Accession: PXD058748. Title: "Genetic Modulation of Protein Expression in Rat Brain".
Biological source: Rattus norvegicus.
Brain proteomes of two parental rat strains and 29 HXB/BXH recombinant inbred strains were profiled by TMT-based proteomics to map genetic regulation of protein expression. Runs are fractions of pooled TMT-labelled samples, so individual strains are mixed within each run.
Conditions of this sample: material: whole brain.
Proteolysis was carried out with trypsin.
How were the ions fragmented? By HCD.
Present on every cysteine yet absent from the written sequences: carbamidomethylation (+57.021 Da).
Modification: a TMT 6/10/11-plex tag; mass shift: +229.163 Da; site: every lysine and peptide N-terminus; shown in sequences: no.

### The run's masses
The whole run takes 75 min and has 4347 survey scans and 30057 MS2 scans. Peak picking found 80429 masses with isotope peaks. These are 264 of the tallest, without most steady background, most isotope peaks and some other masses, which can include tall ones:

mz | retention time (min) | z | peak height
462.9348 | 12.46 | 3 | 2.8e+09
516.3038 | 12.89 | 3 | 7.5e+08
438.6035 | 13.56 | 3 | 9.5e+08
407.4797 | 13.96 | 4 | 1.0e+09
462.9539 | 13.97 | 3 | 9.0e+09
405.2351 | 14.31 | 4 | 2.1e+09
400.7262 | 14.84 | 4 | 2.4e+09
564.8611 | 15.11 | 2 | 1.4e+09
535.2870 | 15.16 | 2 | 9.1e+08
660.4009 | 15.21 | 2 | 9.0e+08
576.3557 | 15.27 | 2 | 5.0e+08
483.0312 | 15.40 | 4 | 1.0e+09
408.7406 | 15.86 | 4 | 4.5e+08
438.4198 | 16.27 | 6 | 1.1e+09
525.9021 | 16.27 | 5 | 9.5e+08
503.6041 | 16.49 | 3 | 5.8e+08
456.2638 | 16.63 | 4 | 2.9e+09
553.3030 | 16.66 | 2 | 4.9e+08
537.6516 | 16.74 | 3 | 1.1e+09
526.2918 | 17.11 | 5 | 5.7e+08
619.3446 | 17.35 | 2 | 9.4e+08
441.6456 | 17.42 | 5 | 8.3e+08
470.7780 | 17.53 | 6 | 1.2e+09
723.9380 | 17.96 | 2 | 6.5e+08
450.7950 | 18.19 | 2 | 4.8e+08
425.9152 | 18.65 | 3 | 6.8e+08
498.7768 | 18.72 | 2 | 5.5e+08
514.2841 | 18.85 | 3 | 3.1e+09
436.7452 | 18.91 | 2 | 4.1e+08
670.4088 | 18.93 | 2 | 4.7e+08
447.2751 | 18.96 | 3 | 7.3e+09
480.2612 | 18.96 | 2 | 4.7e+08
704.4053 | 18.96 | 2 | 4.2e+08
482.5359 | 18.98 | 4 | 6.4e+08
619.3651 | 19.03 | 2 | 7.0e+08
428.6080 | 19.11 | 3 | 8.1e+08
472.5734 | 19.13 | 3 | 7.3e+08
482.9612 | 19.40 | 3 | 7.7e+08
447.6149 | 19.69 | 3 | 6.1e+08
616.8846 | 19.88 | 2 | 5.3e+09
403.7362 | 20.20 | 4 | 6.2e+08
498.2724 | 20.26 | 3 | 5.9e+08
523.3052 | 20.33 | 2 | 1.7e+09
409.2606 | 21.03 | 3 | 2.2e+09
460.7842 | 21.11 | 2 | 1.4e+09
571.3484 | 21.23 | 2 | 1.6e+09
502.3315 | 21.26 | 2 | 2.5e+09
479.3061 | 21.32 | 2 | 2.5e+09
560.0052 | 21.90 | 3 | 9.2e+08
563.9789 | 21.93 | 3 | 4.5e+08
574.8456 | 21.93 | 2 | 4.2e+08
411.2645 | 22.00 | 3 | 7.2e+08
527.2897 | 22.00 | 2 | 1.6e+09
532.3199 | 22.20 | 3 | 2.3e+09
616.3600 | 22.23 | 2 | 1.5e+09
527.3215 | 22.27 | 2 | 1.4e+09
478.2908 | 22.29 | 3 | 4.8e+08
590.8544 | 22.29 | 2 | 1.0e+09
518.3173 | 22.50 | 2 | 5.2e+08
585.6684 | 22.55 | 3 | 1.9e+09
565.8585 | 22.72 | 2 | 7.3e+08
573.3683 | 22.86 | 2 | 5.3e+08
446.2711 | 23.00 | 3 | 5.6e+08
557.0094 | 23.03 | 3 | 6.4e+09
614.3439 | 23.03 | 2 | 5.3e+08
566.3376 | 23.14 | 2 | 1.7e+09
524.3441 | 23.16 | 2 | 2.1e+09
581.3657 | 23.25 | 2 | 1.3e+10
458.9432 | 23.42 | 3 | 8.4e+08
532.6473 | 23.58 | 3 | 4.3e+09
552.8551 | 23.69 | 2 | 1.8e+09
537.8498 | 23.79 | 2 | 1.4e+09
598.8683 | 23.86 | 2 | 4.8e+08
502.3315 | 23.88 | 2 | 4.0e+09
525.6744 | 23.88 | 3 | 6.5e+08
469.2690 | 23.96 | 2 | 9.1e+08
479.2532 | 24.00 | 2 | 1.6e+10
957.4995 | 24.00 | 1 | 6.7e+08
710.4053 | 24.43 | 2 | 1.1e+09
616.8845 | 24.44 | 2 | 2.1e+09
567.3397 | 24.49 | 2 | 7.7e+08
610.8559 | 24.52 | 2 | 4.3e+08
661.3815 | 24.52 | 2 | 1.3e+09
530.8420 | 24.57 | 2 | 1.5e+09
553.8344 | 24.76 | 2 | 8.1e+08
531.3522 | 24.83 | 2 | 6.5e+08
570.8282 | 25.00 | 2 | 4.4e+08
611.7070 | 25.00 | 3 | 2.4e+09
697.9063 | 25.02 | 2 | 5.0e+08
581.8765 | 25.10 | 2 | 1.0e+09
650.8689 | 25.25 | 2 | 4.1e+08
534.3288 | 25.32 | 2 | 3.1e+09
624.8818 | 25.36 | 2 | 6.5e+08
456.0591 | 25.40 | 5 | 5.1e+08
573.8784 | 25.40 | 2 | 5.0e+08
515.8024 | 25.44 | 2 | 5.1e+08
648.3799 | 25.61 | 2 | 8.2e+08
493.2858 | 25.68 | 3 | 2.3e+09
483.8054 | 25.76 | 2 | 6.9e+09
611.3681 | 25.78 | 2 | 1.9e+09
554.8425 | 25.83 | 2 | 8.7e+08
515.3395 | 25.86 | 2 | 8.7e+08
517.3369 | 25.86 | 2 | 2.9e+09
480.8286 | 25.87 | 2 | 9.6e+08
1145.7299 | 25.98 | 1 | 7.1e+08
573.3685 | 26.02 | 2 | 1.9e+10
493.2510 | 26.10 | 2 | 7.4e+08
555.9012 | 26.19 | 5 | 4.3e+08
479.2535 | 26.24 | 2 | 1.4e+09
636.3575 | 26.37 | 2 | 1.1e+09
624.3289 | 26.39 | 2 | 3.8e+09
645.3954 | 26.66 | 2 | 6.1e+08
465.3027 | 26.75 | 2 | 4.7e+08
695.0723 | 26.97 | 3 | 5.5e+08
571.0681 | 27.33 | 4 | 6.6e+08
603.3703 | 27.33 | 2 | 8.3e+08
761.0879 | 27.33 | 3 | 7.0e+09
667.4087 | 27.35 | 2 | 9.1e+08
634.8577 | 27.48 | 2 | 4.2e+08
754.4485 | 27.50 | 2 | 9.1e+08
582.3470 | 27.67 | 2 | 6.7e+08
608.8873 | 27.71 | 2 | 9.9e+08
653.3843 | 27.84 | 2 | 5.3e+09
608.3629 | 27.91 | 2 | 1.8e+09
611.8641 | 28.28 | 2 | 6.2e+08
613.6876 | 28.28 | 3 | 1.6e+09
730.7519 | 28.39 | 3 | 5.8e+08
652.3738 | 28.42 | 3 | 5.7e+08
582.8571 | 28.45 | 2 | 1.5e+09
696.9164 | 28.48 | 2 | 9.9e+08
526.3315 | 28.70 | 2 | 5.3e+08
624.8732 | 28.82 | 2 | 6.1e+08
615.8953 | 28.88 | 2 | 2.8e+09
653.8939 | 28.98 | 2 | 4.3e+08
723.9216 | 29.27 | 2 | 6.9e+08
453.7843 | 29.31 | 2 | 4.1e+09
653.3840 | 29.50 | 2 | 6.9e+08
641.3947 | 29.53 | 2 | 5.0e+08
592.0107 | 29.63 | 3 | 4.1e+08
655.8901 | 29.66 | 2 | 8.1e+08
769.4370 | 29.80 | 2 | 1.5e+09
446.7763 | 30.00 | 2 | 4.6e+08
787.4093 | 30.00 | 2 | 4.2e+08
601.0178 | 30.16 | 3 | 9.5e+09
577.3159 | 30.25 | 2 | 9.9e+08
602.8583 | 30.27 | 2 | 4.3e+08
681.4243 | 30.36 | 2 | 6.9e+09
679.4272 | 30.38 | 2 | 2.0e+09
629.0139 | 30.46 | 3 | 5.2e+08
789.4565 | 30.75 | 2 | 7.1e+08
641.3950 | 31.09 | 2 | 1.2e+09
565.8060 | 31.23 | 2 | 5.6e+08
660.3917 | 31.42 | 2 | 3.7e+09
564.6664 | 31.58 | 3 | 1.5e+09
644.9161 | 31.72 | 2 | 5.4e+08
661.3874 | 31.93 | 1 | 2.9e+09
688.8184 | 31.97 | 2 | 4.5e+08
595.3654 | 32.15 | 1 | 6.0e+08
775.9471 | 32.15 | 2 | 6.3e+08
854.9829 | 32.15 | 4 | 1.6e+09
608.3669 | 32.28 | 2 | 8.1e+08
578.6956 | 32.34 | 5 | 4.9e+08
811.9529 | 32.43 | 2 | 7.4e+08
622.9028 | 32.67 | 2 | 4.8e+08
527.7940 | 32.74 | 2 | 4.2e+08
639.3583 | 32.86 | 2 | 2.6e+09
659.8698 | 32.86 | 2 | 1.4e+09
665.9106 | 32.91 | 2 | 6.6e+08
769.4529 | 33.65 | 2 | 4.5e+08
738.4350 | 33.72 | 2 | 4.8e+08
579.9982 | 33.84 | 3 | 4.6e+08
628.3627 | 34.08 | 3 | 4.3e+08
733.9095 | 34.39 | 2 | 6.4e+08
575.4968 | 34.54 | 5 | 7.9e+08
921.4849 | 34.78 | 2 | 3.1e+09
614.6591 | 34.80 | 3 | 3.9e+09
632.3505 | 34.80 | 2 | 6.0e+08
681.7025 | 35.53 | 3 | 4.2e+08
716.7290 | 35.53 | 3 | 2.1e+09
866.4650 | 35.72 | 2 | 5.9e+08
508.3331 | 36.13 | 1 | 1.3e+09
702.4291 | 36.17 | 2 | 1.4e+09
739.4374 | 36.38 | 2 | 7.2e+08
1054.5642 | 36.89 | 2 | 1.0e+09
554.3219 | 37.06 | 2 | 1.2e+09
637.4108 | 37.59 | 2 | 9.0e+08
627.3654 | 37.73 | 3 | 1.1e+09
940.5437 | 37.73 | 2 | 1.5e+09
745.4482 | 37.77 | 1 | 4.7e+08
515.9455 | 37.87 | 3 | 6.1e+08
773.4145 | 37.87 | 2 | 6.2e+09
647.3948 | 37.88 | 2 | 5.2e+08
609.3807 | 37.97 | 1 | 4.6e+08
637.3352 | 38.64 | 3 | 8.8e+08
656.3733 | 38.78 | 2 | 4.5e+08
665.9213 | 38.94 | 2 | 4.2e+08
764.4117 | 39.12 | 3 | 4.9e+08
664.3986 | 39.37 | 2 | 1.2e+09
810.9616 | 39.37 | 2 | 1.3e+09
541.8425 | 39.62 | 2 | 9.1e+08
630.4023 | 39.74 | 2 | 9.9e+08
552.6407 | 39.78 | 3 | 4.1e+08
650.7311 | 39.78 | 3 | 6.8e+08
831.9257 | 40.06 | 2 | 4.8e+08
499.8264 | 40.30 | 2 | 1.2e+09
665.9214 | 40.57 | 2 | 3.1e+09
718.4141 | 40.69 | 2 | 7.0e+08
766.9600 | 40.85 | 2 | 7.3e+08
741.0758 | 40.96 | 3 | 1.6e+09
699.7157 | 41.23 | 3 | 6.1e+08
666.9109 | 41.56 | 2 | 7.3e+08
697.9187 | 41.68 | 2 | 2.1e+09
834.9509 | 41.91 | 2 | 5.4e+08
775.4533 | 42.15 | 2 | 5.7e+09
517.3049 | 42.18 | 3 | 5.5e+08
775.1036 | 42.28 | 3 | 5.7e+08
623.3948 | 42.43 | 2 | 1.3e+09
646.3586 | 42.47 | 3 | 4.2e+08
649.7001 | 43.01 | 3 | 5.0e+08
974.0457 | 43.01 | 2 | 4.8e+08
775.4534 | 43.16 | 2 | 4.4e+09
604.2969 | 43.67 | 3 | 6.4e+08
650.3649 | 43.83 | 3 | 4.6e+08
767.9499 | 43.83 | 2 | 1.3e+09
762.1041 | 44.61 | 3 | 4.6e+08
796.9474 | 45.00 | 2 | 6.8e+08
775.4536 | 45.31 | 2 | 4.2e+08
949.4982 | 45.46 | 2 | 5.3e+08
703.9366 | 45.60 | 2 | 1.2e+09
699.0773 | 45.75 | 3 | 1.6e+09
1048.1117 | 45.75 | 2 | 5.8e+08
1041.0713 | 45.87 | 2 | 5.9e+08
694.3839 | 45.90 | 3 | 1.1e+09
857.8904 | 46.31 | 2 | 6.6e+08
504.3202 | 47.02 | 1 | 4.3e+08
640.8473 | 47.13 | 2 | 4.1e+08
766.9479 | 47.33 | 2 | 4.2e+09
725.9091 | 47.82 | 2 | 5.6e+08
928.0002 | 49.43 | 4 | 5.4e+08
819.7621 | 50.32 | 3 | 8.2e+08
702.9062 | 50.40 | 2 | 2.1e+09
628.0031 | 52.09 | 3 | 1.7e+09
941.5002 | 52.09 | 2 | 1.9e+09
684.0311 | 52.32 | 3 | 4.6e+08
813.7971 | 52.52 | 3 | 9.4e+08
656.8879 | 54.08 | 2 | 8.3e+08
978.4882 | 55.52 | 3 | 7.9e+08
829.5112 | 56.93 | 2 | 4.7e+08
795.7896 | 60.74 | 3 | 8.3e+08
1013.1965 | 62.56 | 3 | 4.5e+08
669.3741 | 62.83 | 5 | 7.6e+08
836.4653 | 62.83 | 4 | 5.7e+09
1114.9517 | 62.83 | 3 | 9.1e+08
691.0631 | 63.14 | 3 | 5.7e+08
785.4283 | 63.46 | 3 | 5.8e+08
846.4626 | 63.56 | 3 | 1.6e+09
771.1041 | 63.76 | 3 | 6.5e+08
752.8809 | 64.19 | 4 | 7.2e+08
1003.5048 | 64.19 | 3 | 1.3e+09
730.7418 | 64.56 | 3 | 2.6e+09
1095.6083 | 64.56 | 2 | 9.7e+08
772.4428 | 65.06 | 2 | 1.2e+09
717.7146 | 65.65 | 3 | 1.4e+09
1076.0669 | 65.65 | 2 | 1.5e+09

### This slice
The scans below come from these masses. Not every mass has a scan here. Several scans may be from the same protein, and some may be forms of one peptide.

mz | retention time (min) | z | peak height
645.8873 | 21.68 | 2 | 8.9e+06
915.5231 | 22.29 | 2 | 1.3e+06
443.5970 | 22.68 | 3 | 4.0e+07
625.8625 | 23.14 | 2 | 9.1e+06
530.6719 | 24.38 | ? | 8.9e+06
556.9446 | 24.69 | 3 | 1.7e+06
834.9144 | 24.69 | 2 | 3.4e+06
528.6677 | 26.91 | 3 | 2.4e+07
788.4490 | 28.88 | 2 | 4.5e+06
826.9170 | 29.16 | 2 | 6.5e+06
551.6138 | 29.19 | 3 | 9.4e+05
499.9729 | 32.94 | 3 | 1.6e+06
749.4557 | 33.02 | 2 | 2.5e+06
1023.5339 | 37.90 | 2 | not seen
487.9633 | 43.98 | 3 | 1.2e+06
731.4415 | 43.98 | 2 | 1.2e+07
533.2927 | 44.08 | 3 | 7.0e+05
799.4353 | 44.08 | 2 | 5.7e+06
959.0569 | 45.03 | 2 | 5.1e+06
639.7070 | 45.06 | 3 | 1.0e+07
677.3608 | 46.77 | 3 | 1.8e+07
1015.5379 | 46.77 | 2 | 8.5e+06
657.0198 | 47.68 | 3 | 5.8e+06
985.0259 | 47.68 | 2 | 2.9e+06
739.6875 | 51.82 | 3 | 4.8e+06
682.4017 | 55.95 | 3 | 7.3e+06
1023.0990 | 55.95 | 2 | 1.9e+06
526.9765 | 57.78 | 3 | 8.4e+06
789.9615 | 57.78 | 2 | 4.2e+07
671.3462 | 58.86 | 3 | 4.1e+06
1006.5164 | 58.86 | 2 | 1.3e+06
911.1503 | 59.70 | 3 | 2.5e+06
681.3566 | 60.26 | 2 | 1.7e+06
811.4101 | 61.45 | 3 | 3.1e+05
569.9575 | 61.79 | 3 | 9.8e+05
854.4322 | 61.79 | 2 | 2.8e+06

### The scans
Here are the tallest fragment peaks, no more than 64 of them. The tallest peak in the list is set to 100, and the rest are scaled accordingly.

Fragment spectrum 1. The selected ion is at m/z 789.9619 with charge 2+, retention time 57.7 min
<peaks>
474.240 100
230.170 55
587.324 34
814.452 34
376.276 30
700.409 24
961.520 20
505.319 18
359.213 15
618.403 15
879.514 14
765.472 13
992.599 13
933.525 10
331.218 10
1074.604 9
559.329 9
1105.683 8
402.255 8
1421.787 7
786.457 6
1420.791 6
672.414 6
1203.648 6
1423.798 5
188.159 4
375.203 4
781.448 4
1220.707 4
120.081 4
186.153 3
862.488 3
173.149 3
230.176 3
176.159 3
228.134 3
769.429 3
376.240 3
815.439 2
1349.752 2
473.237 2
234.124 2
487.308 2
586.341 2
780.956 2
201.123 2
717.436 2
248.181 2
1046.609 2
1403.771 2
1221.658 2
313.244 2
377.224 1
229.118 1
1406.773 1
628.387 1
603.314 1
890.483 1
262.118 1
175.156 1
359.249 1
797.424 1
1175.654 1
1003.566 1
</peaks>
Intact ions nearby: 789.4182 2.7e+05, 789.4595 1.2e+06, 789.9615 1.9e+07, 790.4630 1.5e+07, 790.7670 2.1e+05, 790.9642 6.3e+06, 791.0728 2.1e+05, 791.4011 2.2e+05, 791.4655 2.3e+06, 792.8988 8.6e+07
Labelled peaks:
376.276	y(1)
505.319	y(2)
618.403	y(3)
765.472	y(4)
879.514	y(5)
992.599	y(6)
1105.683	y(7)
1220.707	y(8)
359.213	b(1)
474.240	b(2)
587.324	b(3)
700.409	b(4)
814.452	b(5)
961.520	b(6)
1074.604	b(7)
1203.648	b(8)
359.249	y(1)-NH3
487.308	y(2)-H2O
862.488	y(5)-NH3
797.424	b(5)-NH3
331.218	a(1)
559.329	a(3)
672.414	a(4)
786.457	a(5)
933.525	a(6)
1046.609	a(7)
1175.654	a(8)
780.956	precursor-H2O^2
781.448	precursor-NH3^2
201.123	int. DI-CO
228.134	int. LN
229.118	int. DI
234.124	int. NF-CO
262.118	int. NF
375.203	int. LNF
120.081	immonium F
230.170	whole tag
Rank 1: EDILNFLEK
Certainty: 99%
Protein: Dihydrolipoamide acetyltransferase component of pyruvate dehydrogenase complex (Dbt, F7EMY8)

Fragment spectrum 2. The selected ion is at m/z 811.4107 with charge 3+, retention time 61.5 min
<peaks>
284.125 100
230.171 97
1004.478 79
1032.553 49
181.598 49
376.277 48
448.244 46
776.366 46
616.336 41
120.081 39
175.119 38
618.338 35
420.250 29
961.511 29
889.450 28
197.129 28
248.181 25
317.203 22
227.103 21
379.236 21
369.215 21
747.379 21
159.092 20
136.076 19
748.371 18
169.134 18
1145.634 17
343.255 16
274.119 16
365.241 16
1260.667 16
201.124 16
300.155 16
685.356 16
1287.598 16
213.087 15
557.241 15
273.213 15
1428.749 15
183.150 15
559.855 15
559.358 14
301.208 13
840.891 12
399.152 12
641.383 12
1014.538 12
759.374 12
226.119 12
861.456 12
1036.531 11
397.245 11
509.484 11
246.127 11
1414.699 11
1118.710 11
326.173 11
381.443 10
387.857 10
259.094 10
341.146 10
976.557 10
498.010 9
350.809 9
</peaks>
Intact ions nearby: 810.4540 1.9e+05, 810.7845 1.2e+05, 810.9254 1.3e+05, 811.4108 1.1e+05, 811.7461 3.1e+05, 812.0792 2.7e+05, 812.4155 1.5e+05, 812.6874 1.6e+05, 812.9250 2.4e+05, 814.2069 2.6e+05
Labelled peaks:
175.119	y(1)
618.338	y(5)
747.379	y(6)
961.511	y(8)
1032.553	y(9)
1145.634	y(10)
1260.667	y(11)
1428.749	y(13)
317.203	b(1)
448.244	b(2)
616.336	b(4)
776.366	b(5)
889.450	b(6)
1004.478	b(7)
1287.598	b(10)
1014.538	y(9)-H2O
420.250	a(2)
748.371	a(5)
861.456	a(6)
284.125	int. DPA
300.155	int. ADI
326.173	int. LDP
399.152	int. DPAD
557.241	int. PACLD
159.092	immonium W
230.171	whole tag
Rank 1: SMPACLDPADIATLEGISWR
Certainty: 99%
Protein: FHF complex subunit HOOK interacting protein 2B (Fhip2b, B5DEJ2)

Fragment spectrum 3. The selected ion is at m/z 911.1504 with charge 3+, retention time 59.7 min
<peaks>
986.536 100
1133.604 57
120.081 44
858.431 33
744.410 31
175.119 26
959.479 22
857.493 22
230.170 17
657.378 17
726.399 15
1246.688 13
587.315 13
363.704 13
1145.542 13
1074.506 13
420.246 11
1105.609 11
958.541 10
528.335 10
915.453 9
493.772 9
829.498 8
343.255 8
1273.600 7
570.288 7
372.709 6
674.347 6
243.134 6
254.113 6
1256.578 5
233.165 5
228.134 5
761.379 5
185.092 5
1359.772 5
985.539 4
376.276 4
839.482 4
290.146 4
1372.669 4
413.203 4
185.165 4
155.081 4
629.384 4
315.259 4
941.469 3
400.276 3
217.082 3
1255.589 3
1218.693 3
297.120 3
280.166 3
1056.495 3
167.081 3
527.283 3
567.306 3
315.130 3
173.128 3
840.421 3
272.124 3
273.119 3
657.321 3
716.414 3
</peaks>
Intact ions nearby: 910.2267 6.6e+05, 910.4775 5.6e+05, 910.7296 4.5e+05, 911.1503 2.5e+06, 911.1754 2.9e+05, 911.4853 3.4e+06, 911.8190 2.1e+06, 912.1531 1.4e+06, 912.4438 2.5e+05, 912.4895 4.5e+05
Labelled peaks:
175.119	y(1)
290.146	y(2)
587.315	y(5)
674.347	y(6)
761.379	y(7)
858.431	y(8)
959.479	y(9)
1074.506	y(10)
1145.542	y(11)
1273.600	y(12)
1372.669	y(13)
343.255	b(1)
400.276	b(2)
528.335	b(3)
657.378	b(4)
744.410	b(5)
857.493	b(6)
986.536	b(7)
1133.604	b(8)
1246.688	b(9)
1359.772	b(10)
273.119	y(2)-NH3
570.288	y(5)-NH3
657.321	y(6)-NH3
840.421	y(8)-H2O
941.469	y(9)-H2O
1056.495	y(10)-H2O
1255.589	y(12)-H2O
1256.578	y(12)-NH3
726.399	b(5)-H2O
839.482	b(6)-H2O
315.259	a(1)
629.384	a(4)
716.414	a(5)
829.498	a(6)
958.541	a(7)
1105.609	a(8)
1218.693	a(9)
167.081	int. PS-H2O
185.092	int. PS
217.082	int. ES
228.134	int. VQ
243.134	int. LE
254.113	int. PSS-H2O
272.124	int. PSS
297.120	int. GQE-H2O
315.130	int. GQE
413.203	int. PSID
120.081	immonium F
230.170	whole tag
Rank 1: IGQESLEFILVQADTPSSPSIDR
Certainty: 99%
Protein: Neural cell adhesion molecule 1 (Ncam1, A0A8I6ACD2)

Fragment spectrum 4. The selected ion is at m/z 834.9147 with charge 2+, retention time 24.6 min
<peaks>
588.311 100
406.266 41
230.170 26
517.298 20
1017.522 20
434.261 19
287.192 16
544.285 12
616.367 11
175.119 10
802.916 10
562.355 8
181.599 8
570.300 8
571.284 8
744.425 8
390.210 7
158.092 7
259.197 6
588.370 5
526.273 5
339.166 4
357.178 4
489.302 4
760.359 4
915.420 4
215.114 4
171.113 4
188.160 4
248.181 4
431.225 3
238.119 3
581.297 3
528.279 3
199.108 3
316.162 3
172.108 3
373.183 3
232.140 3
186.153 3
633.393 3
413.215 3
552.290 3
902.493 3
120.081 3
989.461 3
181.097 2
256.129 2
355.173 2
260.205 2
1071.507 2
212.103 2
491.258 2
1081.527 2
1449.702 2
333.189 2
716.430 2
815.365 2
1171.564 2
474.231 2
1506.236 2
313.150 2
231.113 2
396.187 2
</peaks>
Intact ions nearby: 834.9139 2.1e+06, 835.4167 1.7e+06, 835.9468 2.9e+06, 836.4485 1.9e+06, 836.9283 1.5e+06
Labelled peaks:
175.119	y(1)
232.140	y(2)
333.189	y(3)
390.210	y(4)
491.258	y(5)
588.311	y(6)
760.359	y(8)
989.461	y(10)
287.192	b(1)
434.261	b(2)
581.297	b(3)
1081.527	b(8)
158.092	y(1)-NH3
215.114	y(2)-NH3
316.162	y(3)-NH3
373.183	y(4)-NH3
474.231	y(5)-NH3
570.300	y(6)-H2O
571.284	y(6)-NH3
1071.507	y(11)-NH3
1171.564	y(12)-CH4SO
517.298	b(3)-CH4SO
616.367	b(4)-CH4SO
744.425	b(5)-CH4SO
902.493	b(7)-CH4SO
1017.522	b(8)-CH4SO
259.197	a(1)
406.266	a(2)
802.916	precursor-CH4SO^2
171.113	int. PT-CO
181.097	int. PT-H2O
199.108	int. PT
238.119	int. PTG-H2O
256.129	int. PTG
357.178	int. PTGT
120.081	immonium F
230.170	whole tag
Rank 1: GFM[Oxidation]VQTGDPTGTGR
Certainty: 99%
Protein: Peptidyl-prolyl cis-trans isomerase-like 3 (Ppil3, Q812D3)

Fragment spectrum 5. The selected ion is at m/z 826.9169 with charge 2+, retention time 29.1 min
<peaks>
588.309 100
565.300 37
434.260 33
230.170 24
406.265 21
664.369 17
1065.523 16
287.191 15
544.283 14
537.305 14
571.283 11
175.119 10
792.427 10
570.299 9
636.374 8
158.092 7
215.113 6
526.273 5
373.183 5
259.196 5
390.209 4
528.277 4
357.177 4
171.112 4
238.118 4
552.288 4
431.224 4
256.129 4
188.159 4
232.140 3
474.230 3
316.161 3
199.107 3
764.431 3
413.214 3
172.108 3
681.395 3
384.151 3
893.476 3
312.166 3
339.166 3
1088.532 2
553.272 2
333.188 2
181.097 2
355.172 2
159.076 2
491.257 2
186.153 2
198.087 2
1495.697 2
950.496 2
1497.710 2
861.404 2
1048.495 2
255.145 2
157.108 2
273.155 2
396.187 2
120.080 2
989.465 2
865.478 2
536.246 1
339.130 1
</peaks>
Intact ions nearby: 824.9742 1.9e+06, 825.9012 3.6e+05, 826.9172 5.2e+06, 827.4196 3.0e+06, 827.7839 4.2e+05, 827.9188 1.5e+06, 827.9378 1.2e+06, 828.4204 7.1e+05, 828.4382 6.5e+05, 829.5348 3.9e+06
Relative to scan 4, the neutral mass is about 16.00 Da lighter. The peaks in common include scan 4's b(2), y(1), y(2), y(3), y(4), y(5), y(6) and y(10). Moved by the same mass: scan 4's b(3) to 565.300, b(8) to 1065.523.
Labelled peaks:
175.119	y(1)
232.140	y(2)
333.188	y(3)
390.209	y(4)
491.257	y(5)
588.309	y(6)
861.404	y(9)
989.465	y(10)
1088.532	y(11)
287.191	b(1)
434.260	b(2)
565.300	b(3)
664.369	b(4)
792.427	b(5)
893.476	b(6)
950.496	b(7)
1065.523	b(8)
157.108	y(1)-H2O
158.092	y(1)-NH3
215.113	y(2)-NH3
316.161	y(3)-NH3
373.183	y(4)-NH3
474.230	y(5)-NH3
570.299	y(6)-H2O
571.283	y(6)-NH3
1048.495	b(8)-NH3
259.196	a(1)
406.265	a(2)
537.305	a(3)
636.374	a(4)
764.431	a(5)
865.478	a(6)
159.076	int. TG
171.112	int. PT-CO
181.097	int. PT-H2O
199.107	int. PT
238.118	int. PTG-H2O
256.129	int. PTG
357.177	int. PTGT
120.080	immonium F
230.170	whole tag
Rank 1: GFMVQTGDPTGTGR
Certainty: 99%
Protein: Peptidyl-prolyl cis-trans isomerase-like 3 (Ppil3, Q812D3)

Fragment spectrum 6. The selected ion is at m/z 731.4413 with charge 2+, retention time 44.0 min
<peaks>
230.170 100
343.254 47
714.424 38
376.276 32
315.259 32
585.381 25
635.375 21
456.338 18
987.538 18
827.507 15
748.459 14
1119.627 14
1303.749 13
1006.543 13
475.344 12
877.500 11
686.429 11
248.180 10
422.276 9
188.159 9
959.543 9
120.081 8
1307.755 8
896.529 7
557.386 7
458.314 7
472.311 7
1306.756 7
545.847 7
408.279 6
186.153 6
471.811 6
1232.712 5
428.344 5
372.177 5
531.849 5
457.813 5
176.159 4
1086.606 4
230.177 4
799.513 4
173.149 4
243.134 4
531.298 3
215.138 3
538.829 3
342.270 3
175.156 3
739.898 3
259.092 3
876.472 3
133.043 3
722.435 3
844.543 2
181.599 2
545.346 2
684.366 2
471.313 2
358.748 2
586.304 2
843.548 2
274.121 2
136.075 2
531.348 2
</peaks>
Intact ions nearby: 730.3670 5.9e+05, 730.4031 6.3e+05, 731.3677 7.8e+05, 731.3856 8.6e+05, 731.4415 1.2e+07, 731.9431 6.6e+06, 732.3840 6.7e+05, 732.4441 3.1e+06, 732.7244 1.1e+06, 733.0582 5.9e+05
Labelled peaks:
376.276	y(1)
475.344	y(2)
635.375	y(3)
748.459	y(4)
877.500	y(5)
1006.543	y(6)
1119.627	y(7)
343.254	b(1)
456.338	b(2)
585.381	b(3)
714.424	b(4)
827.507	b(5)
987.538	b(6)
1086.606	b(7)
458.314	y(2)-NH3
315.259	a(1)
428.344	a(2)
557.386	a(3)
686.429	a(4)
799.513	a(5)
959.543	a(6)
722.435	precursor-H2O^2
215.138	int. IE-CO
243.134	int. IE
259.092	int. EE
274.121	int. LC
372.177	int. IEE
133.043	immonium C(cam)
230.170	whole tag
Rank 1: LIEELCVK
Certainty: 99%
Protein: Spectrin repeat containing nuclear envelope protein 1 (Syne1, A0ABK0LEP2)

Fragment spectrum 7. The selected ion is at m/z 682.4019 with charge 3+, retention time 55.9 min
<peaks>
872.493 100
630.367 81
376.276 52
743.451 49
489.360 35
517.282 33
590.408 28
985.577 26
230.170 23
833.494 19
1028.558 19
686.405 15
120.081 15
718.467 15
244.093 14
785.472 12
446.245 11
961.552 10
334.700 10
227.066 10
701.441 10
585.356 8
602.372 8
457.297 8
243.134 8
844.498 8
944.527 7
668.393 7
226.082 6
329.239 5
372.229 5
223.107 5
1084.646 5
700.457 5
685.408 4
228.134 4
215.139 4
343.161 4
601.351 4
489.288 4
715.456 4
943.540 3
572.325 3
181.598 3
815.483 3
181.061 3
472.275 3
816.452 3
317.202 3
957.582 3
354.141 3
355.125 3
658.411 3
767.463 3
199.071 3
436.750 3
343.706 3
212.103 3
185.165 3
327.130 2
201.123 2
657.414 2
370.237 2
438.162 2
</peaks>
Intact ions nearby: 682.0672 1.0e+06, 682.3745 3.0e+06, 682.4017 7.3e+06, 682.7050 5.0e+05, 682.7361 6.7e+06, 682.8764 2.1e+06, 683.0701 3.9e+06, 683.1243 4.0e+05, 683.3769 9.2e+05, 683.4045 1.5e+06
Labelled peaks:
376.276	y(1)
489.360	y(2)
590.408	y(3)
718.467	y(4)
833.494	y(5)
961.552	y(6)
317.202	b(1)
446.245	b(2)
517.282	b(3)
630.367	b(4)
743.451	b(5)
872.493	b(6)
985.577	b(7)
1084.646	b(8)
700.457	y(4)-H2O
701.441	y(4)-NH3
815.483	y(5)-H2O
943.540	y(6)-H2O
944.527	y(6)-NH3
472.275	y(6)-H2O^2
489.288	a(3)
602.372	a(4)
715.456	a(5)
844.498	a(6)
957.582	a(7)
215.139	int. TL
228.134	int. VQ
243.134	int. LE
244.093	int. QD
343.161	int. VQD
230.170	whole tag
Rank 1: SEALLELVQDQTLK
Certainty: 99%
Protein: Spectrin repeat containing nuclear envelope protein 1 (Syne1, A0ABK0LEP2)

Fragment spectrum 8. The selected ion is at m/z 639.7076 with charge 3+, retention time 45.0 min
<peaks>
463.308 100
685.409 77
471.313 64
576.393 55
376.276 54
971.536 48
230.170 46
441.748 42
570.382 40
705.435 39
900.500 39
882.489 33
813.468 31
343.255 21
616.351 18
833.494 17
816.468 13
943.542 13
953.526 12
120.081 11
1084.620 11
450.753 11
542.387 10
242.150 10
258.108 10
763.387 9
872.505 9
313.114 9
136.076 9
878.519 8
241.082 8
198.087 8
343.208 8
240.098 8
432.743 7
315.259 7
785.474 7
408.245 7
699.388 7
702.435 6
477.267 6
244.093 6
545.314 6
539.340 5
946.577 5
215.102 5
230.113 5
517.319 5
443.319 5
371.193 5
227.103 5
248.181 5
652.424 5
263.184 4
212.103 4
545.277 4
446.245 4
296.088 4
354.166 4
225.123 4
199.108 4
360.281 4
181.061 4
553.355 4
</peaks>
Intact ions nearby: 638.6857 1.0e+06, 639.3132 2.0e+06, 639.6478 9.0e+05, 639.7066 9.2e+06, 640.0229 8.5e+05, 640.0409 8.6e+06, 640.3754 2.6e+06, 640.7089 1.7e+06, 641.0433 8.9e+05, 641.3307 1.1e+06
Labelled peaks:
376.276	y(1)
463.308	y(2)
576.393	y(3)
705.435	y(4)
833.494	y(5)
946.577	y(6)
343.255	b(1)
471.313	b(2)
570.382	b(3)
685.409	b(4)
813.468	b(5)
900.500	b(6)
971.536	b(7)
1084.620	b(8)
816.468	y(5)-NH3
408.245	y(5)-H2O^2
553.355	b(3)-NH3
882.489	b(6)-H2O
953.526	b(7)-H2O
315.259	a(1)
443.319	a(2)
542.387	a(3)
785.474	a(5)
872.505	a(6)
943.542	a(7)
215.102	int. VD
230.113	int. QE-CO
240.098	int. QE-H2O
242.150	int. LQ
244.093	int. DQ
258.108	int. QE
371.193	int. LQE
230.170	whole tag
Rank 1: LQVDQSALQELSK
Certainty: 99%
Protein: Spectrin repeat containing nuclear envelope protein 1 (Syne1, A0ABK0LEP2)

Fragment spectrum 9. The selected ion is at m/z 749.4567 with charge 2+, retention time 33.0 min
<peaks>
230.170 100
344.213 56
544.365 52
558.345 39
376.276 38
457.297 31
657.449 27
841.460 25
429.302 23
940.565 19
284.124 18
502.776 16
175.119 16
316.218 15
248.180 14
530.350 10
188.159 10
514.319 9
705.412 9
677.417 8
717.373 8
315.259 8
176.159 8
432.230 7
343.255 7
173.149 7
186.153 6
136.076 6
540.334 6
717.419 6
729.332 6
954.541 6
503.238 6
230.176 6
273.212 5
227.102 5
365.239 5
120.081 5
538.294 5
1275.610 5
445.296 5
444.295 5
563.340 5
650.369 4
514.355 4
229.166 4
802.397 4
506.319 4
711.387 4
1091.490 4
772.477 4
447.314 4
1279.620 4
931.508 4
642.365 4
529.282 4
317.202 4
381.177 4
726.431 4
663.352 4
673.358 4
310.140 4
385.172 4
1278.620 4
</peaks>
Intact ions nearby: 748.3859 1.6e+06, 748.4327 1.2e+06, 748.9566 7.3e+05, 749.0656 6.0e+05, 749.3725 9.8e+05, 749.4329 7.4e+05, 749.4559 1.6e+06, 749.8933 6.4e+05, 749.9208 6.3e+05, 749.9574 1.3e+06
Labelled peaks:
376.276	y(1)
447.314	y(2)
544.365	y(3)
657.449	y(4)
772.477	y(5)
940.565	y(7)
344.213	b(1)
457.297	b(2)
558.345	b(3)
726.431	b(5)
841.460	b(6)
954.541	b(7)
540.334	b(3)-H2O
316.218	a(1)
429.302	a(2)
530.350	a(3)
284.124	int. PAD
385.172	int. TPAD
230.170	whole tag
Rank 1: NLTPADLPAK
Certainty: 99%
Protein: Single-strand selective monofunctional uracil-DNA glycosylase (Smug1, Q811Q1)

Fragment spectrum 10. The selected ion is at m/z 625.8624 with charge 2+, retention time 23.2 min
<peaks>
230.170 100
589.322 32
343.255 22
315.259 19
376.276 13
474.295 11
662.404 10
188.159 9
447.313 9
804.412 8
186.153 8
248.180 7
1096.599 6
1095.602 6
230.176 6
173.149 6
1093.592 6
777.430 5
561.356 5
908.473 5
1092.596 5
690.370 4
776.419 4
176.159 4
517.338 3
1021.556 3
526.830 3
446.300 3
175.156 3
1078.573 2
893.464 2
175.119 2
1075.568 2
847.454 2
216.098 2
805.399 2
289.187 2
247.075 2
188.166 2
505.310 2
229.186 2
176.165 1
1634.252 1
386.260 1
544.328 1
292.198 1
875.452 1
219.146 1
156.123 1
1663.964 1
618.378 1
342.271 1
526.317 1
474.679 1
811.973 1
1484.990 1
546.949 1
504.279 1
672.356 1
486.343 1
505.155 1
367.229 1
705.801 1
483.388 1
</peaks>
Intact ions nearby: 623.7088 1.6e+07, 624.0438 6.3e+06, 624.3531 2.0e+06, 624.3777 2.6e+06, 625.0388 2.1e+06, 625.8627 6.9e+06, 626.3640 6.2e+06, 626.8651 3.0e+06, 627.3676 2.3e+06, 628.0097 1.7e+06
Labelled peaks:
376.276	y(1)
447.313	y(2)
561.356	y(3)
662.404	y(4)
777.430	y(5)
908.473	y(6)
343.255	b(1)
474.295	b(2)
589.322	b(3)
690.370	b(4)
804.412	b(5)
875.452	b(6)
544.328	y(3)-NH3
672.356	b(4)-H2O
315.259	a(1)
446.300	a(2)
776.419	a(5)
847.454	a(6)
216.098	int. TN
247.075	int. MD
230.170	whole tag
Rank 1: LMDTNAK
Certainty: 99%
Protein: Serine/threonine-protein kinase mTOR (Mtor, P42346)

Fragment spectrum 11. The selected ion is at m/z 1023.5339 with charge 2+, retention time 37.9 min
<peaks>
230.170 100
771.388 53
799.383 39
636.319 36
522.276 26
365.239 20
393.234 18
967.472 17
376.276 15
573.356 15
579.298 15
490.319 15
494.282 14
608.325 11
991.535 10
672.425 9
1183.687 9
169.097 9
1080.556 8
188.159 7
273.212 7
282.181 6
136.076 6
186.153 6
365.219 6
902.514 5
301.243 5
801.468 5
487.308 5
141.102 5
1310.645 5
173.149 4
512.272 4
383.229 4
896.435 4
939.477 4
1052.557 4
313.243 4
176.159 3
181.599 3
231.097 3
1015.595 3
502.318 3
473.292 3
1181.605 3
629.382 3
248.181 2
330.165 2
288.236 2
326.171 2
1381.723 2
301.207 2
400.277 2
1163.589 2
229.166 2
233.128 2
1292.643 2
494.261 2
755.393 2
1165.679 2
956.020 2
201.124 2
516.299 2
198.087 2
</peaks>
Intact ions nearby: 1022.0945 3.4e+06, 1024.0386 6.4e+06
Labelled peaks:
376.276	y(1)
490.319	y(2)
393.234	b(1)
522.276	b(2)
579.298	b(3)
636.319	b(4)
799.383	b(5)
896.435	b(6)
967.472	b(7)
1080.556	b(8)
1181.605	b(9)
1310.645	b(10)
473.292	y(2)-NH3
573.356	y(3)-CH4SO
672.425	y(4)-CH4SO
801.468	y(5)-CH4SO
902.514	y(6)-CH4SO
1015.595	y(7)-CH4SO
1183.687	y(9)-CH4SO
1163.589	b(9)-H2O
1292.643	b(10)-H2O
365.239	a(1)
494.282	a(2)
608.325	a(4)
771.388	a(5)
939.477	a(7)
1052.557	a(8)
991.535	precursor-CH4SO^2
141.102	int. PA-CO
169.097	int. PA
231.097	int. TE
282.181	int. PAL
330.165	int. TEV
383.229	int. PALT
512.272	int. PALTE
136.076	immonium Y
230.170	whole tag
Rank 1: YEGGYPALTEVM[Oxidation]NK
Certainty: 99%
Protein: Glioblastoma amplified sequence (Nipsnap2, Q5RK08)

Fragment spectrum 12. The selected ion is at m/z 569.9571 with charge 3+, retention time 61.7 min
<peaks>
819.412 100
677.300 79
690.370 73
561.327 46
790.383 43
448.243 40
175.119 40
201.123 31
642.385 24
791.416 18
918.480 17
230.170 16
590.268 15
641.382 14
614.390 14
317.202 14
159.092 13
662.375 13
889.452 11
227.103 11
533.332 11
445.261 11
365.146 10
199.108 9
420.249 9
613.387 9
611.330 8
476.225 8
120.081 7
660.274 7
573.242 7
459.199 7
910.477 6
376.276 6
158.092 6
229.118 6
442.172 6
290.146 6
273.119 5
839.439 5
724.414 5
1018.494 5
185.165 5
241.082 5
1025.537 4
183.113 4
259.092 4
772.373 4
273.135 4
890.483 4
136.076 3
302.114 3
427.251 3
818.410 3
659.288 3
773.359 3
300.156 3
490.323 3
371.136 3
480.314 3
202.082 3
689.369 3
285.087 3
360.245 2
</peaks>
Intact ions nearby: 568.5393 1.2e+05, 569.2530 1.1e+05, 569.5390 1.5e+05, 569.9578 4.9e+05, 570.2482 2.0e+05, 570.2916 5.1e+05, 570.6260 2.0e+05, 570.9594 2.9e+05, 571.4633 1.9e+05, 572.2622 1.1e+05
Labelled peaks:
175.119	y(1)
290.146	y(2)
476.225	y(3)
590.268	y(4)
677.300	y(5)
790.383	y(6)
889.452	y(7)
1018.494	y(8)
317.202	b(1)
448.243	b(2)
561.327	b(3)
690.370	b(4)
819.412	b(5)
918.480	b(6)
158.092	y(1)-NH3
273.119	y(2)-NH3
459.199	y(3)-NH3
573.242	y(4)-NH3
659.288	y(5)-H2O
660.274	y(5)-NH3
772.373	y(6)-H2O
773.359	y(6)-NH3
420.249	a(2)
533.332	a(3)
662.375	a(4)
791.416	a(5)
890.483	a(6)
183.113	int. IS-H2O
201.123	int. IS
202.082	int. SN
229.118	int. EV
241.082	int. EE-H2O
259.092	int. EE
302.114	int. WD
159.092	immonium W
230.170	whole tag
Rank 1: SMLEEVISNWDR
Certainty: 99%
Protein: Spectrin repeat containing nuclear envelope protein 1 (Syne1, A0ABK0LEP2)

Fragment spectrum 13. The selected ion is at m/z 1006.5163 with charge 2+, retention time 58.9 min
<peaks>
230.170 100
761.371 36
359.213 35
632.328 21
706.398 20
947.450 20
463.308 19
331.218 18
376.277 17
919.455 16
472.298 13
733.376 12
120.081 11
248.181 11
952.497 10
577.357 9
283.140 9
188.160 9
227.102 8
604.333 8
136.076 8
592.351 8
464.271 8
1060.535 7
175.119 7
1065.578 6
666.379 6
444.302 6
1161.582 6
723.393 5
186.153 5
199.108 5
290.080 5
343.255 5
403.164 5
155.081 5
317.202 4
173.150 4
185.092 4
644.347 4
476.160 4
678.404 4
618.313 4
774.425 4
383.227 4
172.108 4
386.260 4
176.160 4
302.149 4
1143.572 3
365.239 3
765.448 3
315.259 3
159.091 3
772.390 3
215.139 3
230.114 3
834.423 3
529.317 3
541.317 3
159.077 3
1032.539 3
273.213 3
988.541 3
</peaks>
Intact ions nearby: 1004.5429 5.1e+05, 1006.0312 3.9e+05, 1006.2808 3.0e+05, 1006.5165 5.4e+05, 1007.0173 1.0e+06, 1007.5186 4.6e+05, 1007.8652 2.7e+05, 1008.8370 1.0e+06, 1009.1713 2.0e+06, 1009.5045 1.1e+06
Labelled peaks:
376.277	y(1)
463.308	y(2)
592.351	y(3)
723.393	y(4)
952.497	y(6)
1065.578	y(7)
359.213	b(1)
472.298	b(2)
632.328	b(3)
761.371	b(4)
947.450	b(5)
1060.535	b(6)
1161.582	b(7)
834.423	y(5)-NH3
1143.572	b(7)-H2O
331.218	a(1)
444.302	a(2)
604.333	a(3)
733.376	a(4)
919.455	a(5)
1032.539	a(6)
215.139	int. LT
230.114	int. TQ
290.080	int. CE
403.164	int. LCE
476.160	int. CEW
159.091	immonium W
230.170	whole tag
Rank 1: ELCEWLTQMESK
Certainty: 99%
Protein: Spectrin repeat containing nuclear envelope protein 1 (Syne1, A0ABK0LEP2)

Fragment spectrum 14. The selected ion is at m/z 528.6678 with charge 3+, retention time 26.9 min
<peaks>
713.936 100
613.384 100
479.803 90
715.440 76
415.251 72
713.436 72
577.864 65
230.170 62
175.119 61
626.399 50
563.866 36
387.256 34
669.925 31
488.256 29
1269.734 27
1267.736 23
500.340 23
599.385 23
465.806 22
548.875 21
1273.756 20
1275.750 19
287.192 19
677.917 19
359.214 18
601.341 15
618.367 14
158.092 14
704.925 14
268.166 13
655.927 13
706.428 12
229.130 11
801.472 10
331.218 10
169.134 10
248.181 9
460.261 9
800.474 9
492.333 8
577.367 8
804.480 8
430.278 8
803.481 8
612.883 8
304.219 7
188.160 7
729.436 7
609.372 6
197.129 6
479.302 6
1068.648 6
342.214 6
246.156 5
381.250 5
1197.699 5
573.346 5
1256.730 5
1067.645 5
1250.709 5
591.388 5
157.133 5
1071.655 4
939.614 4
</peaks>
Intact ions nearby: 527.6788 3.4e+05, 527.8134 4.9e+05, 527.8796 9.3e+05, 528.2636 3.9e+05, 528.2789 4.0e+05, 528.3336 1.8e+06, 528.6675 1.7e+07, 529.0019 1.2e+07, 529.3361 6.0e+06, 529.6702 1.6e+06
Labelled peaks:
175.119	y(1)
246.156	y(2)
430.278	y(4)
626.399	y(6)
492.333	y(7)^2
548.875	y(8)^2
359.214	b(1)
488.256	b(2)
601.341	b(3)
479.803	b(4)^2
577.864	b(6)^2
613.384	b(7)^2
669.925	b(8)^2
158.092	y(1)-NH3
229.130	y(2)-NH3
342.214	y(3)-NH3
609.372	y(6)-NH3
331.218	a(1)
460.261	a(2)
573.346	a(3)
268.166	int. PVA
381.250	int. PVAL
230.170	whole tag
Rank 1: EELKPVALAR
Certainty: 99%
Protein: Dihydrolipoamide acetyltransferase component of pyruvate dehydrogenase complex (Dbt, F7EMY8)

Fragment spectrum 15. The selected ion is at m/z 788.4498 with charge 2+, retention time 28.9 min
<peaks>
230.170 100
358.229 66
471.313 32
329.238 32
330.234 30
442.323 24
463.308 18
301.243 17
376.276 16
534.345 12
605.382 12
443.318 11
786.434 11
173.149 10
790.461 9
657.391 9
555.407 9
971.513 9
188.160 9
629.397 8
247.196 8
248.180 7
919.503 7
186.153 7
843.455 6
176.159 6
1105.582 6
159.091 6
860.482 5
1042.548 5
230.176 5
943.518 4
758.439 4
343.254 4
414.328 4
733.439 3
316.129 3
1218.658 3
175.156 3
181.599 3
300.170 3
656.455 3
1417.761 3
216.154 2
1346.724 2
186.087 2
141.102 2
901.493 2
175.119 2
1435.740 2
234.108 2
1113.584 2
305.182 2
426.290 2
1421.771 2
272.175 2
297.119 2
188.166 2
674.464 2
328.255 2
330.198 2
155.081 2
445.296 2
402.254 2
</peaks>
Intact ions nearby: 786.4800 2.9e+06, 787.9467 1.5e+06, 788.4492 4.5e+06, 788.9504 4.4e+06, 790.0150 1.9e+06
Labelled peaks:
376.276	y(1)
463.308	y(2)
534.345	y(3)
605.382	y(4)
733.439	y(5)
790.461	y(6)
919.503	y(7)
1105.582	y(8)
1218.658	y(9)
358.229	b(1)
471.313	b(2)
657.391	b(3)
786.434	b(4)
843.455	b(5)
971.513	b(6)
1042.548	b(7)
1113.584	b(8)
445.296	y(2)-H2O
901.493	y(7)-H2O
330.234	a(1)
443.318	a(2)
629.397	a(3)
758.439	a(4)
943.518	a(6)
186.087	int. GQ
272.175	int. LW-CO
300.170	int. LW
316.129	int. WE
159.091	immonium W
230.170	whole tag
Rank 1: QLWEGQAASK
Certainty: 99%
Protein: Spectrin repeat containing nuclear envelope protein 1 (Syne1, A0ABK0LEP2)

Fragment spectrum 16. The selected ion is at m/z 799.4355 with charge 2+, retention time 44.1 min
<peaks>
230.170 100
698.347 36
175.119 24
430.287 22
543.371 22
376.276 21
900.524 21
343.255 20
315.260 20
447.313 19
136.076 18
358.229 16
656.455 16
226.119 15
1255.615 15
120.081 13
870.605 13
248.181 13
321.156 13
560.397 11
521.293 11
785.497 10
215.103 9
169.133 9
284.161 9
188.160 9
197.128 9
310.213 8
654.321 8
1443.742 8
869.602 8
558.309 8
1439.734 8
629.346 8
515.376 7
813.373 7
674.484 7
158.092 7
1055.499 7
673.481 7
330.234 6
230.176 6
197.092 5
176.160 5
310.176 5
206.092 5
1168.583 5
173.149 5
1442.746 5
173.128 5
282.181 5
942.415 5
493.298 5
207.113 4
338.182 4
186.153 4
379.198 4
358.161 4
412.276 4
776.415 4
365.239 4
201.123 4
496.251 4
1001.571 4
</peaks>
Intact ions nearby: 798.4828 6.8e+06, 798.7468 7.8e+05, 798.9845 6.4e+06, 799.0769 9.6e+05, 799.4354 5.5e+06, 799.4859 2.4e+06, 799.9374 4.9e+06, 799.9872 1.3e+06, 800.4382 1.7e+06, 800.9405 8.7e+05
Labelled peaks:
175.119	y(1)
338.182	y(2)
496.251	y(4)
698.347	y(6)
813.373	y(7)
942.415	y(8)
1055.499	y(9)
1168.583	y(10)
1255.615	y(11)
343.255	b(1)
430.287	b(2)
543.371	b(3)
656.455	b(4)
785.497	b(5)
900.524	b(6)
1001.571	b(7)
158.092	y(1)-NH3
321.156	y(2)-NH3
412.276	b(2)-H2O
315.260	a(1)
515.376	a(3)
173.128	int. SL-CO
201.123	int. SL
358.161	int. LED
136.076	immonium Y
230.170	whole tag
Rank 1: ISLLEDTTSAYR
Certainty: 99%
Protein: Spectrin repeat containing nuclear envelope protein 1 (Syne1, A0ABK0LEP2)

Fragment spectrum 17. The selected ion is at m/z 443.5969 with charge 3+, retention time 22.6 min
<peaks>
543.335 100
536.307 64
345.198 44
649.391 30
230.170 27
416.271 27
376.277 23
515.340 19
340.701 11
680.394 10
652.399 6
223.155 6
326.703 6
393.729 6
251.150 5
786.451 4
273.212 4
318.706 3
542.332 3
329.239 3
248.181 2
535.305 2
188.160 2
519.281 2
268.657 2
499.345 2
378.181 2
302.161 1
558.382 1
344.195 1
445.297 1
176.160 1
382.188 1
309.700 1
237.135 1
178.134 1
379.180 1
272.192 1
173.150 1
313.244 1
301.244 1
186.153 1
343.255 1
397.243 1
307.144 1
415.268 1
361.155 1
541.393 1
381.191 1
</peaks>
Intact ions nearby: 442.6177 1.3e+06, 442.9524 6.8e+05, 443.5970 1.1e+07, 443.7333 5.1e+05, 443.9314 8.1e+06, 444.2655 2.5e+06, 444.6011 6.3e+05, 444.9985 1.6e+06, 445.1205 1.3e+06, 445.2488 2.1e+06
Labelled peaks:
376.277	y(1)
536.307	y(2)
268.657	y(2)^2
649.391	y(3)
786.451	y(4)
393.729	y(4)^2
345.198	b(1)
543.335	b(3)
680.394	b(4)
340.701	b(4)^2
397.243	b(5)^2
519.281	y(2)-NH3
416.271	a(2)
515.340	a(3)
652.399	a(4)
223.155	int. HL-CO
237.135	int. VH
251.150	int. HL
230.170	whole tag
Rank 1: DVVHLCK
Certainty: 99%
Protein: Threonine synthase-like 2 (Thnsl2, Q5M7T9)

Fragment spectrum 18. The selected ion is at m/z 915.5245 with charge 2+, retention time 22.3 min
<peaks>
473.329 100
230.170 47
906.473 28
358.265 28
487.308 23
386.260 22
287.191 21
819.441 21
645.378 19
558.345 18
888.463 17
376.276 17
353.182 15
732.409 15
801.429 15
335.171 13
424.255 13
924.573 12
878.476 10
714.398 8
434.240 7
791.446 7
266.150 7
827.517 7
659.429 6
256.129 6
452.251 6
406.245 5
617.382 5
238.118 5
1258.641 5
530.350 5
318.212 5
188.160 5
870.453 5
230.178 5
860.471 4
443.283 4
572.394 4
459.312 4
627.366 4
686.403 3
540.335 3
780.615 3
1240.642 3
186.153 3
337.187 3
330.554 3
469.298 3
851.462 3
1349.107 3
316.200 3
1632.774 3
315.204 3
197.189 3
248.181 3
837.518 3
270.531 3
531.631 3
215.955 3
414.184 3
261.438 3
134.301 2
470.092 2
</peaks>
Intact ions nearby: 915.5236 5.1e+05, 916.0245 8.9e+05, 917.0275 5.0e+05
Labelled peaks:
376.276	y(1)
473.329	y(2)
572.394	y(3)
659.429	y(4)
827.517	y(6)
924.573	y(7)
287.191	b(1)
386.260	b(2)
487.308	b(3)
558.345	b(4)
645.378	b(5)
732.409	b(6)
819.441	b(7)
906.473	b(8)
1258.641	b(12)
469.298	b(3)-H2O
540.335	b(4)-H2O
627.366	b(5)-H2O
714.398	b(6)-H2O
801.429	b(7)-H2O
888.463	b(8)-H2O
1240.642	b(12)-H2O
358.265	a(2)
459.312	a(3)
530.350	a(4)
617.382	a(5)
791.446	a(7)
878.476	a(8)
238.118	int. PAS-H2O
256.129	int. PAS
266.150	int. PPA
353.182	int. SPPA
452.251	int. PPASV
230.170	whole tag
Rank 1: GVTASSSSPPASVPK
Certainty: 99%
Protein: Neural cell adhesion molecule 1 (Ncam1, A0A8I6ACD2)

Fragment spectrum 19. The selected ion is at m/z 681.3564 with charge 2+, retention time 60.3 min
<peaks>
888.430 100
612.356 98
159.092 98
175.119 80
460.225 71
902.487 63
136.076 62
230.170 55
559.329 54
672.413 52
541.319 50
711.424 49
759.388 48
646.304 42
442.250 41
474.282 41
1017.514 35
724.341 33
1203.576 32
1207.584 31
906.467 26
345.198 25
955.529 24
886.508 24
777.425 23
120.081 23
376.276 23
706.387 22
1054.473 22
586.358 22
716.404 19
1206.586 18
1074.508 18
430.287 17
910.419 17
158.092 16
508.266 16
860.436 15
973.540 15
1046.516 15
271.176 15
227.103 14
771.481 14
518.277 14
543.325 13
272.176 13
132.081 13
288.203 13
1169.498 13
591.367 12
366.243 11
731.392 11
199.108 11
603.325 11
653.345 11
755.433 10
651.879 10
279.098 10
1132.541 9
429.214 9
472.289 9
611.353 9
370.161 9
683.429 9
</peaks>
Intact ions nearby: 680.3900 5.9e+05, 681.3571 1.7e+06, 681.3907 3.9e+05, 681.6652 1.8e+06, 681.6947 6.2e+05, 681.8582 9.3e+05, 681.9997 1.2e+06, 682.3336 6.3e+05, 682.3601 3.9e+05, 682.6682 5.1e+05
Labelled peaks:
175.119	y(1)
288.203	y(2)
474.282	y(3)
603.325	y(4)
716.404	y(5)
902.487	y(6)
1017.514	y(7)
345.198	b(1)
460.225	b(2)
646.304	b(3)
759.388	b(4)
888.430	b(5)
1074.508	b(6)
158.092	y(1)-NH3
271.176	y(2)-NH3
731.392	a(4)
860.436	a(5)
1046.516	a(6)
429.214	int. WLE
159.092	immonium W
230.170	whole tag
Rank 1: DDWLEWLR
Certainty: 99%
Protein: Serine/threonine-protein kinase mTOR (Mtor, P42346)

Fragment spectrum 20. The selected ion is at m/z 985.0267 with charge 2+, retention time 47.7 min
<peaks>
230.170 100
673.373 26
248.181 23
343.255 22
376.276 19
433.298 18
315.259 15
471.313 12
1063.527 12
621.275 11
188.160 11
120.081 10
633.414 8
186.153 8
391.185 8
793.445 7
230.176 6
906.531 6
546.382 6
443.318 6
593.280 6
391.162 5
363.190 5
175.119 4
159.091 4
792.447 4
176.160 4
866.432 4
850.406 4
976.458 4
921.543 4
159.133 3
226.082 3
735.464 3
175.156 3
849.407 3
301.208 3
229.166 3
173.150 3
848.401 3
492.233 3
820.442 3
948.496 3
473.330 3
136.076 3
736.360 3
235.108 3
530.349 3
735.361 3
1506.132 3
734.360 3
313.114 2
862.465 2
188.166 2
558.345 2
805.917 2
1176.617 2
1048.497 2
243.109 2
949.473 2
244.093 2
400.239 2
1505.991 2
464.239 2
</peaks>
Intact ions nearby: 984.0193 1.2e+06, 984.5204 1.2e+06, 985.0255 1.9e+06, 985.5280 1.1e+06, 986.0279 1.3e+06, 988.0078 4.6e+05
Labelled peaks:
376.276	y(1)
433.298	y(2)
546.382	y(3)
633.414	y(4)
793.445	y(5)
906.531	y(6)
343.255	b(1)
471.313	b(2)
558.345	b(3)
673.373	b(4)
820.442	b(5)
948.496	b(6)
1063.527	b(7)
1176.617	b(8)
315.259	a(1)
443.318	a(2)
530.349	a(3)
792.447	a(5)
391.162	int. DFQ
120.081	immonium F
230.170	whole tag
Rank 1: LQSDFQDLCSIGK
Certainty: 99%
Protein: Spectrin repeat containing nuclear envelope protein 1 (Syne1, A0ABK0LEP2)

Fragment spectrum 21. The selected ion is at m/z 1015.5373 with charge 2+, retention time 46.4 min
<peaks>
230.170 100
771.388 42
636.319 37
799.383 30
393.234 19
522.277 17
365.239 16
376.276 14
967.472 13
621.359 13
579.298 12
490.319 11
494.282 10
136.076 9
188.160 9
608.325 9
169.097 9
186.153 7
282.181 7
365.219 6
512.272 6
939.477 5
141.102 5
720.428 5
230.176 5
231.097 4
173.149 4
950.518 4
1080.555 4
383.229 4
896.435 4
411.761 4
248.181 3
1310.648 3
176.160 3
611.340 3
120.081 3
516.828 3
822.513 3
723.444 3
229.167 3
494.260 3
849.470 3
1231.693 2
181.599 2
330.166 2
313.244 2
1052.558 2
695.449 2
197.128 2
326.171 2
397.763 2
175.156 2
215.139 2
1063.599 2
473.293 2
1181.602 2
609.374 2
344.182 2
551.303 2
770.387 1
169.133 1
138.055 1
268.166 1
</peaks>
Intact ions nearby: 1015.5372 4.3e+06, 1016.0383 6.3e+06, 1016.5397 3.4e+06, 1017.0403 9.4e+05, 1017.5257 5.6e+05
Compared with scan 11, this peptide measures about 15.99 Da lighter. The peaks in common include that scan's b(5), b(6), b(7), b(8), b(9), b(10), y(1) and y(2).
Labelled peaks:
376.276	y(1)
490.319	y(2)
621.359	y(3)
720.428	y(4)
849.470	y(5)
950.518	y(6)
1063.599	y(7)
1231.693	y(9)
393.234	b(1)
522.277	b(2)
579.298	b(3)
636.319	b(4)
799.383	b(5)
896.435	b(6)
967.472	b(7)
1080.555	b(8)
1181.602	b(9)
1310.648	b(10)
473.293	y(2)-NH3
365.239	a(1)
494.282	a(2)
551.303	a(3)
608.325	a(4)
771.388	a(5)
939.477	a(7)
1052.558	a(8)
141.102	int. PA-CO
169.097	int. PA
197.128	int. LT-H2O
215.139	int. LT
231.097	int. TE
282.181	int. PAL
326.171	int. LTE-H2O
330.166	int. TEV
344.182	int. LTE
383.229	int. PALT
512.272	int. PALTE
611.340	int. PALTEV
136.076	immonium Y
230.170	whole tag
Rank 1: YEGGYPALTEVMNK
Certainty: 99%
Protein: Glioblastoma amplified sequence (Nipsnap2, Q5RK08)

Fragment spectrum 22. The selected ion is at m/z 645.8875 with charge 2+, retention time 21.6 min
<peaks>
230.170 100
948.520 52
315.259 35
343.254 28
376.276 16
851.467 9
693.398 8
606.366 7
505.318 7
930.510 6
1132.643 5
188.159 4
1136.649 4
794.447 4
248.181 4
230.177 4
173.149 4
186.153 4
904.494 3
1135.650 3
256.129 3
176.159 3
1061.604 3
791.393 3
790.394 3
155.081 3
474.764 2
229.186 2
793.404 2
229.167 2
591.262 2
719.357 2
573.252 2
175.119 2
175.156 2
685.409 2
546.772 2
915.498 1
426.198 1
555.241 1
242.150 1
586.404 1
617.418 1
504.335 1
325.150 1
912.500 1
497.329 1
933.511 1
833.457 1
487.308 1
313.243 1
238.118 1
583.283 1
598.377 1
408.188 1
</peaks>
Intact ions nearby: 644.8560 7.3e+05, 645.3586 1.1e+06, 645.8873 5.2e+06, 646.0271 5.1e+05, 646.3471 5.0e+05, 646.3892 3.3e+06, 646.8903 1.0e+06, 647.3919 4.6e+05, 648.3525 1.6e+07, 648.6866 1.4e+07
Labelled peaks:
376.276	y(1)
505.318	y(2)
606.366	y(3)
693.398	y(4)
794.447	y(5)
851.467	y(6)
948.520	y(7)
474.764	y(7)^2
343.254	b(1)
497.329	b(3)
598.377	b(4)
685.409	b(5)
915.498	b(7)
487.308	y(2)-H2O
833.457	y(6)-H2O
930.510	y(7)-H2O
315.259	a(1)
155.081	int. PG
238.118	int. PGT-H2O
256.129	int. PGT
573.252	int. PGTSTE
230.170	whole tag
Rank 1: LPGTSTEK
Certainty: 99%
Protein: Spectrin repeat containing nuclear envelope protein 1 (Syne1, A0ABK0LEP2)

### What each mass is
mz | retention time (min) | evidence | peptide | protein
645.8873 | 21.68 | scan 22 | LPGTSTEK | Syne1
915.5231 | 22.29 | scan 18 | GVTASSSSPPASVPK | Ncam1
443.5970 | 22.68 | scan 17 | DVVHLCK | Thnsl2
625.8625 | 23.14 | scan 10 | LMDTNAK | Mtor
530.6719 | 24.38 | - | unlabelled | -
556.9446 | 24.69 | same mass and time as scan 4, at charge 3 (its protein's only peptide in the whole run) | GFM[Oxidation]VQTGDPTGTGR | Ppil3 (rests on one peptide)
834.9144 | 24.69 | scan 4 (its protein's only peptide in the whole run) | GFM[Oxidation]VQTGDPTGTGR | Ppil3 (rests on one peptide)
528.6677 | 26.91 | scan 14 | EELKPVALAR | Dbt
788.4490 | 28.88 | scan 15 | QLWEGQAASK | Syne1
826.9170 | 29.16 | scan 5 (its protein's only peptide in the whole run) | GFMVQTGDPTGTGR | Ppil3 (rests on one peptide)
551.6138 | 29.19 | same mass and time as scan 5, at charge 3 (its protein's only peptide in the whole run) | GFMVQTGDPTGTGR | Ppil3 (rests on one peptide)
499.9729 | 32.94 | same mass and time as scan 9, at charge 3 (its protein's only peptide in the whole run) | NLTPADLPAK | Smug1 (rests on one peptide)
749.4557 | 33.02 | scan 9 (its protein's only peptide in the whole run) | NLTPADLPAK | Smug1 (rests on one peptide)
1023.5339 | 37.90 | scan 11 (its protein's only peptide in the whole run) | YEGGYPALTEVM[Oxidation]NK | Nipsnap2 (rests on one peptide)
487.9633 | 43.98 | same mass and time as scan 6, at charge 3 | LIEELCVK | Syne1
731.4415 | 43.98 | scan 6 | LIEELCVK | Syne1
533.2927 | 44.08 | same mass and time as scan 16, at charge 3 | ISLLEDTTSAYR | Syne1
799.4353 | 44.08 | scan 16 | ISLLEDTTSAYR | Syne1
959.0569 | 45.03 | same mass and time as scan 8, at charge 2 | LQVDQSALQELSK | Syne1
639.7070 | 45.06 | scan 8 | LQVDQSALQELSK | Syne1
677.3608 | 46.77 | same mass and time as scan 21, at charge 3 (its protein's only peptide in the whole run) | YEGGYPALTEVMNK | Nipsnap2 (rests on one peptide)
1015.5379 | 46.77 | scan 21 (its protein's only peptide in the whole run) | YEGGYPALTEVMNK | Nipsnap2 (rests on one peptide)
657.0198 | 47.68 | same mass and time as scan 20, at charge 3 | LQSDFQDLCSIGK | Syne1
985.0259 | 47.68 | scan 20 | LQSDFQDLCSIGK | Syne1
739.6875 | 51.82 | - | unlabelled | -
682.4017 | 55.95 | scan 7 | SEALLELVQDQTLK | Syne1
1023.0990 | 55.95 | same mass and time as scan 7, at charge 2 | SEALLELVQDQTLK | Syne1
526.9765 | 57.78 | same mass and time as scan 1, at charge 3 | EDILNFLEK | Dbt
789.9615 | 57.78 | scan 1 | EDILNFLEK | Dbt
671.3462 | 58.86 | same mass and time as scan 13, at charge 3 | ELCEWLTQMESK | Syne1
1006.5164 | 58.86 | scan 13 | ELCEWLTQMESK | Syne1
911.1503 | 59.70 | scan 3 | IGQESLEFILVQADTPSSPSIDR | Ncam1
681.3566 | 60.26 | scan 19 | DDWLEWLR | Mtor
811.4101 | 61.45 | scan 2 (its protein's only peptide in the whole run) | SMPACLDPADIATLEGISWR | Fhip2b (rests on one peptide)
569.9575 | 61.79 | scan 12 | SMLEEVISNWDR | Syne1
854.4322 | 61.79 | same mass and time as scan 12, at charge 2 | SMLEEVISNWDR | Syne1

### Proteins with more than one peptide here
- Scans 1 and 14: 2 peptides of Dihydrolipoamide acetyltransferase component of pyruvate dehydrogenase complex (Dbt, F7EMY8). These scans cover residues 203-211 and 292-301 of its 482 residues.
- Scans 3 and 18: 2 peptides of Neural cell adhesion molecule 1 (Ncam1, A0A8I6ACD2). These scans cover residues 486-508 and 880-894 of its 1119 residues.
- Scans 6, 7, 8, 12, 13, 15, 16, 20 and 22: 9 peptides of Spectrin repeat containing nuclear envelope protein 1 (Syne1, A0ABK0LEP2). These scans cover residues 596-607, 1070-1077, 3227-3236, 3868-3881, 3887-3899, 4758-4769, 5222-5229, 6553-6565 and 7794-7805 of its 8820 residues.
- Scans 10 and 19: 2 peptides of Serine/threonine-protein kinase mTOR (Mtor, P42346). These scans cover residues 1278-1285 and 2431-2437 of its 2549 residues.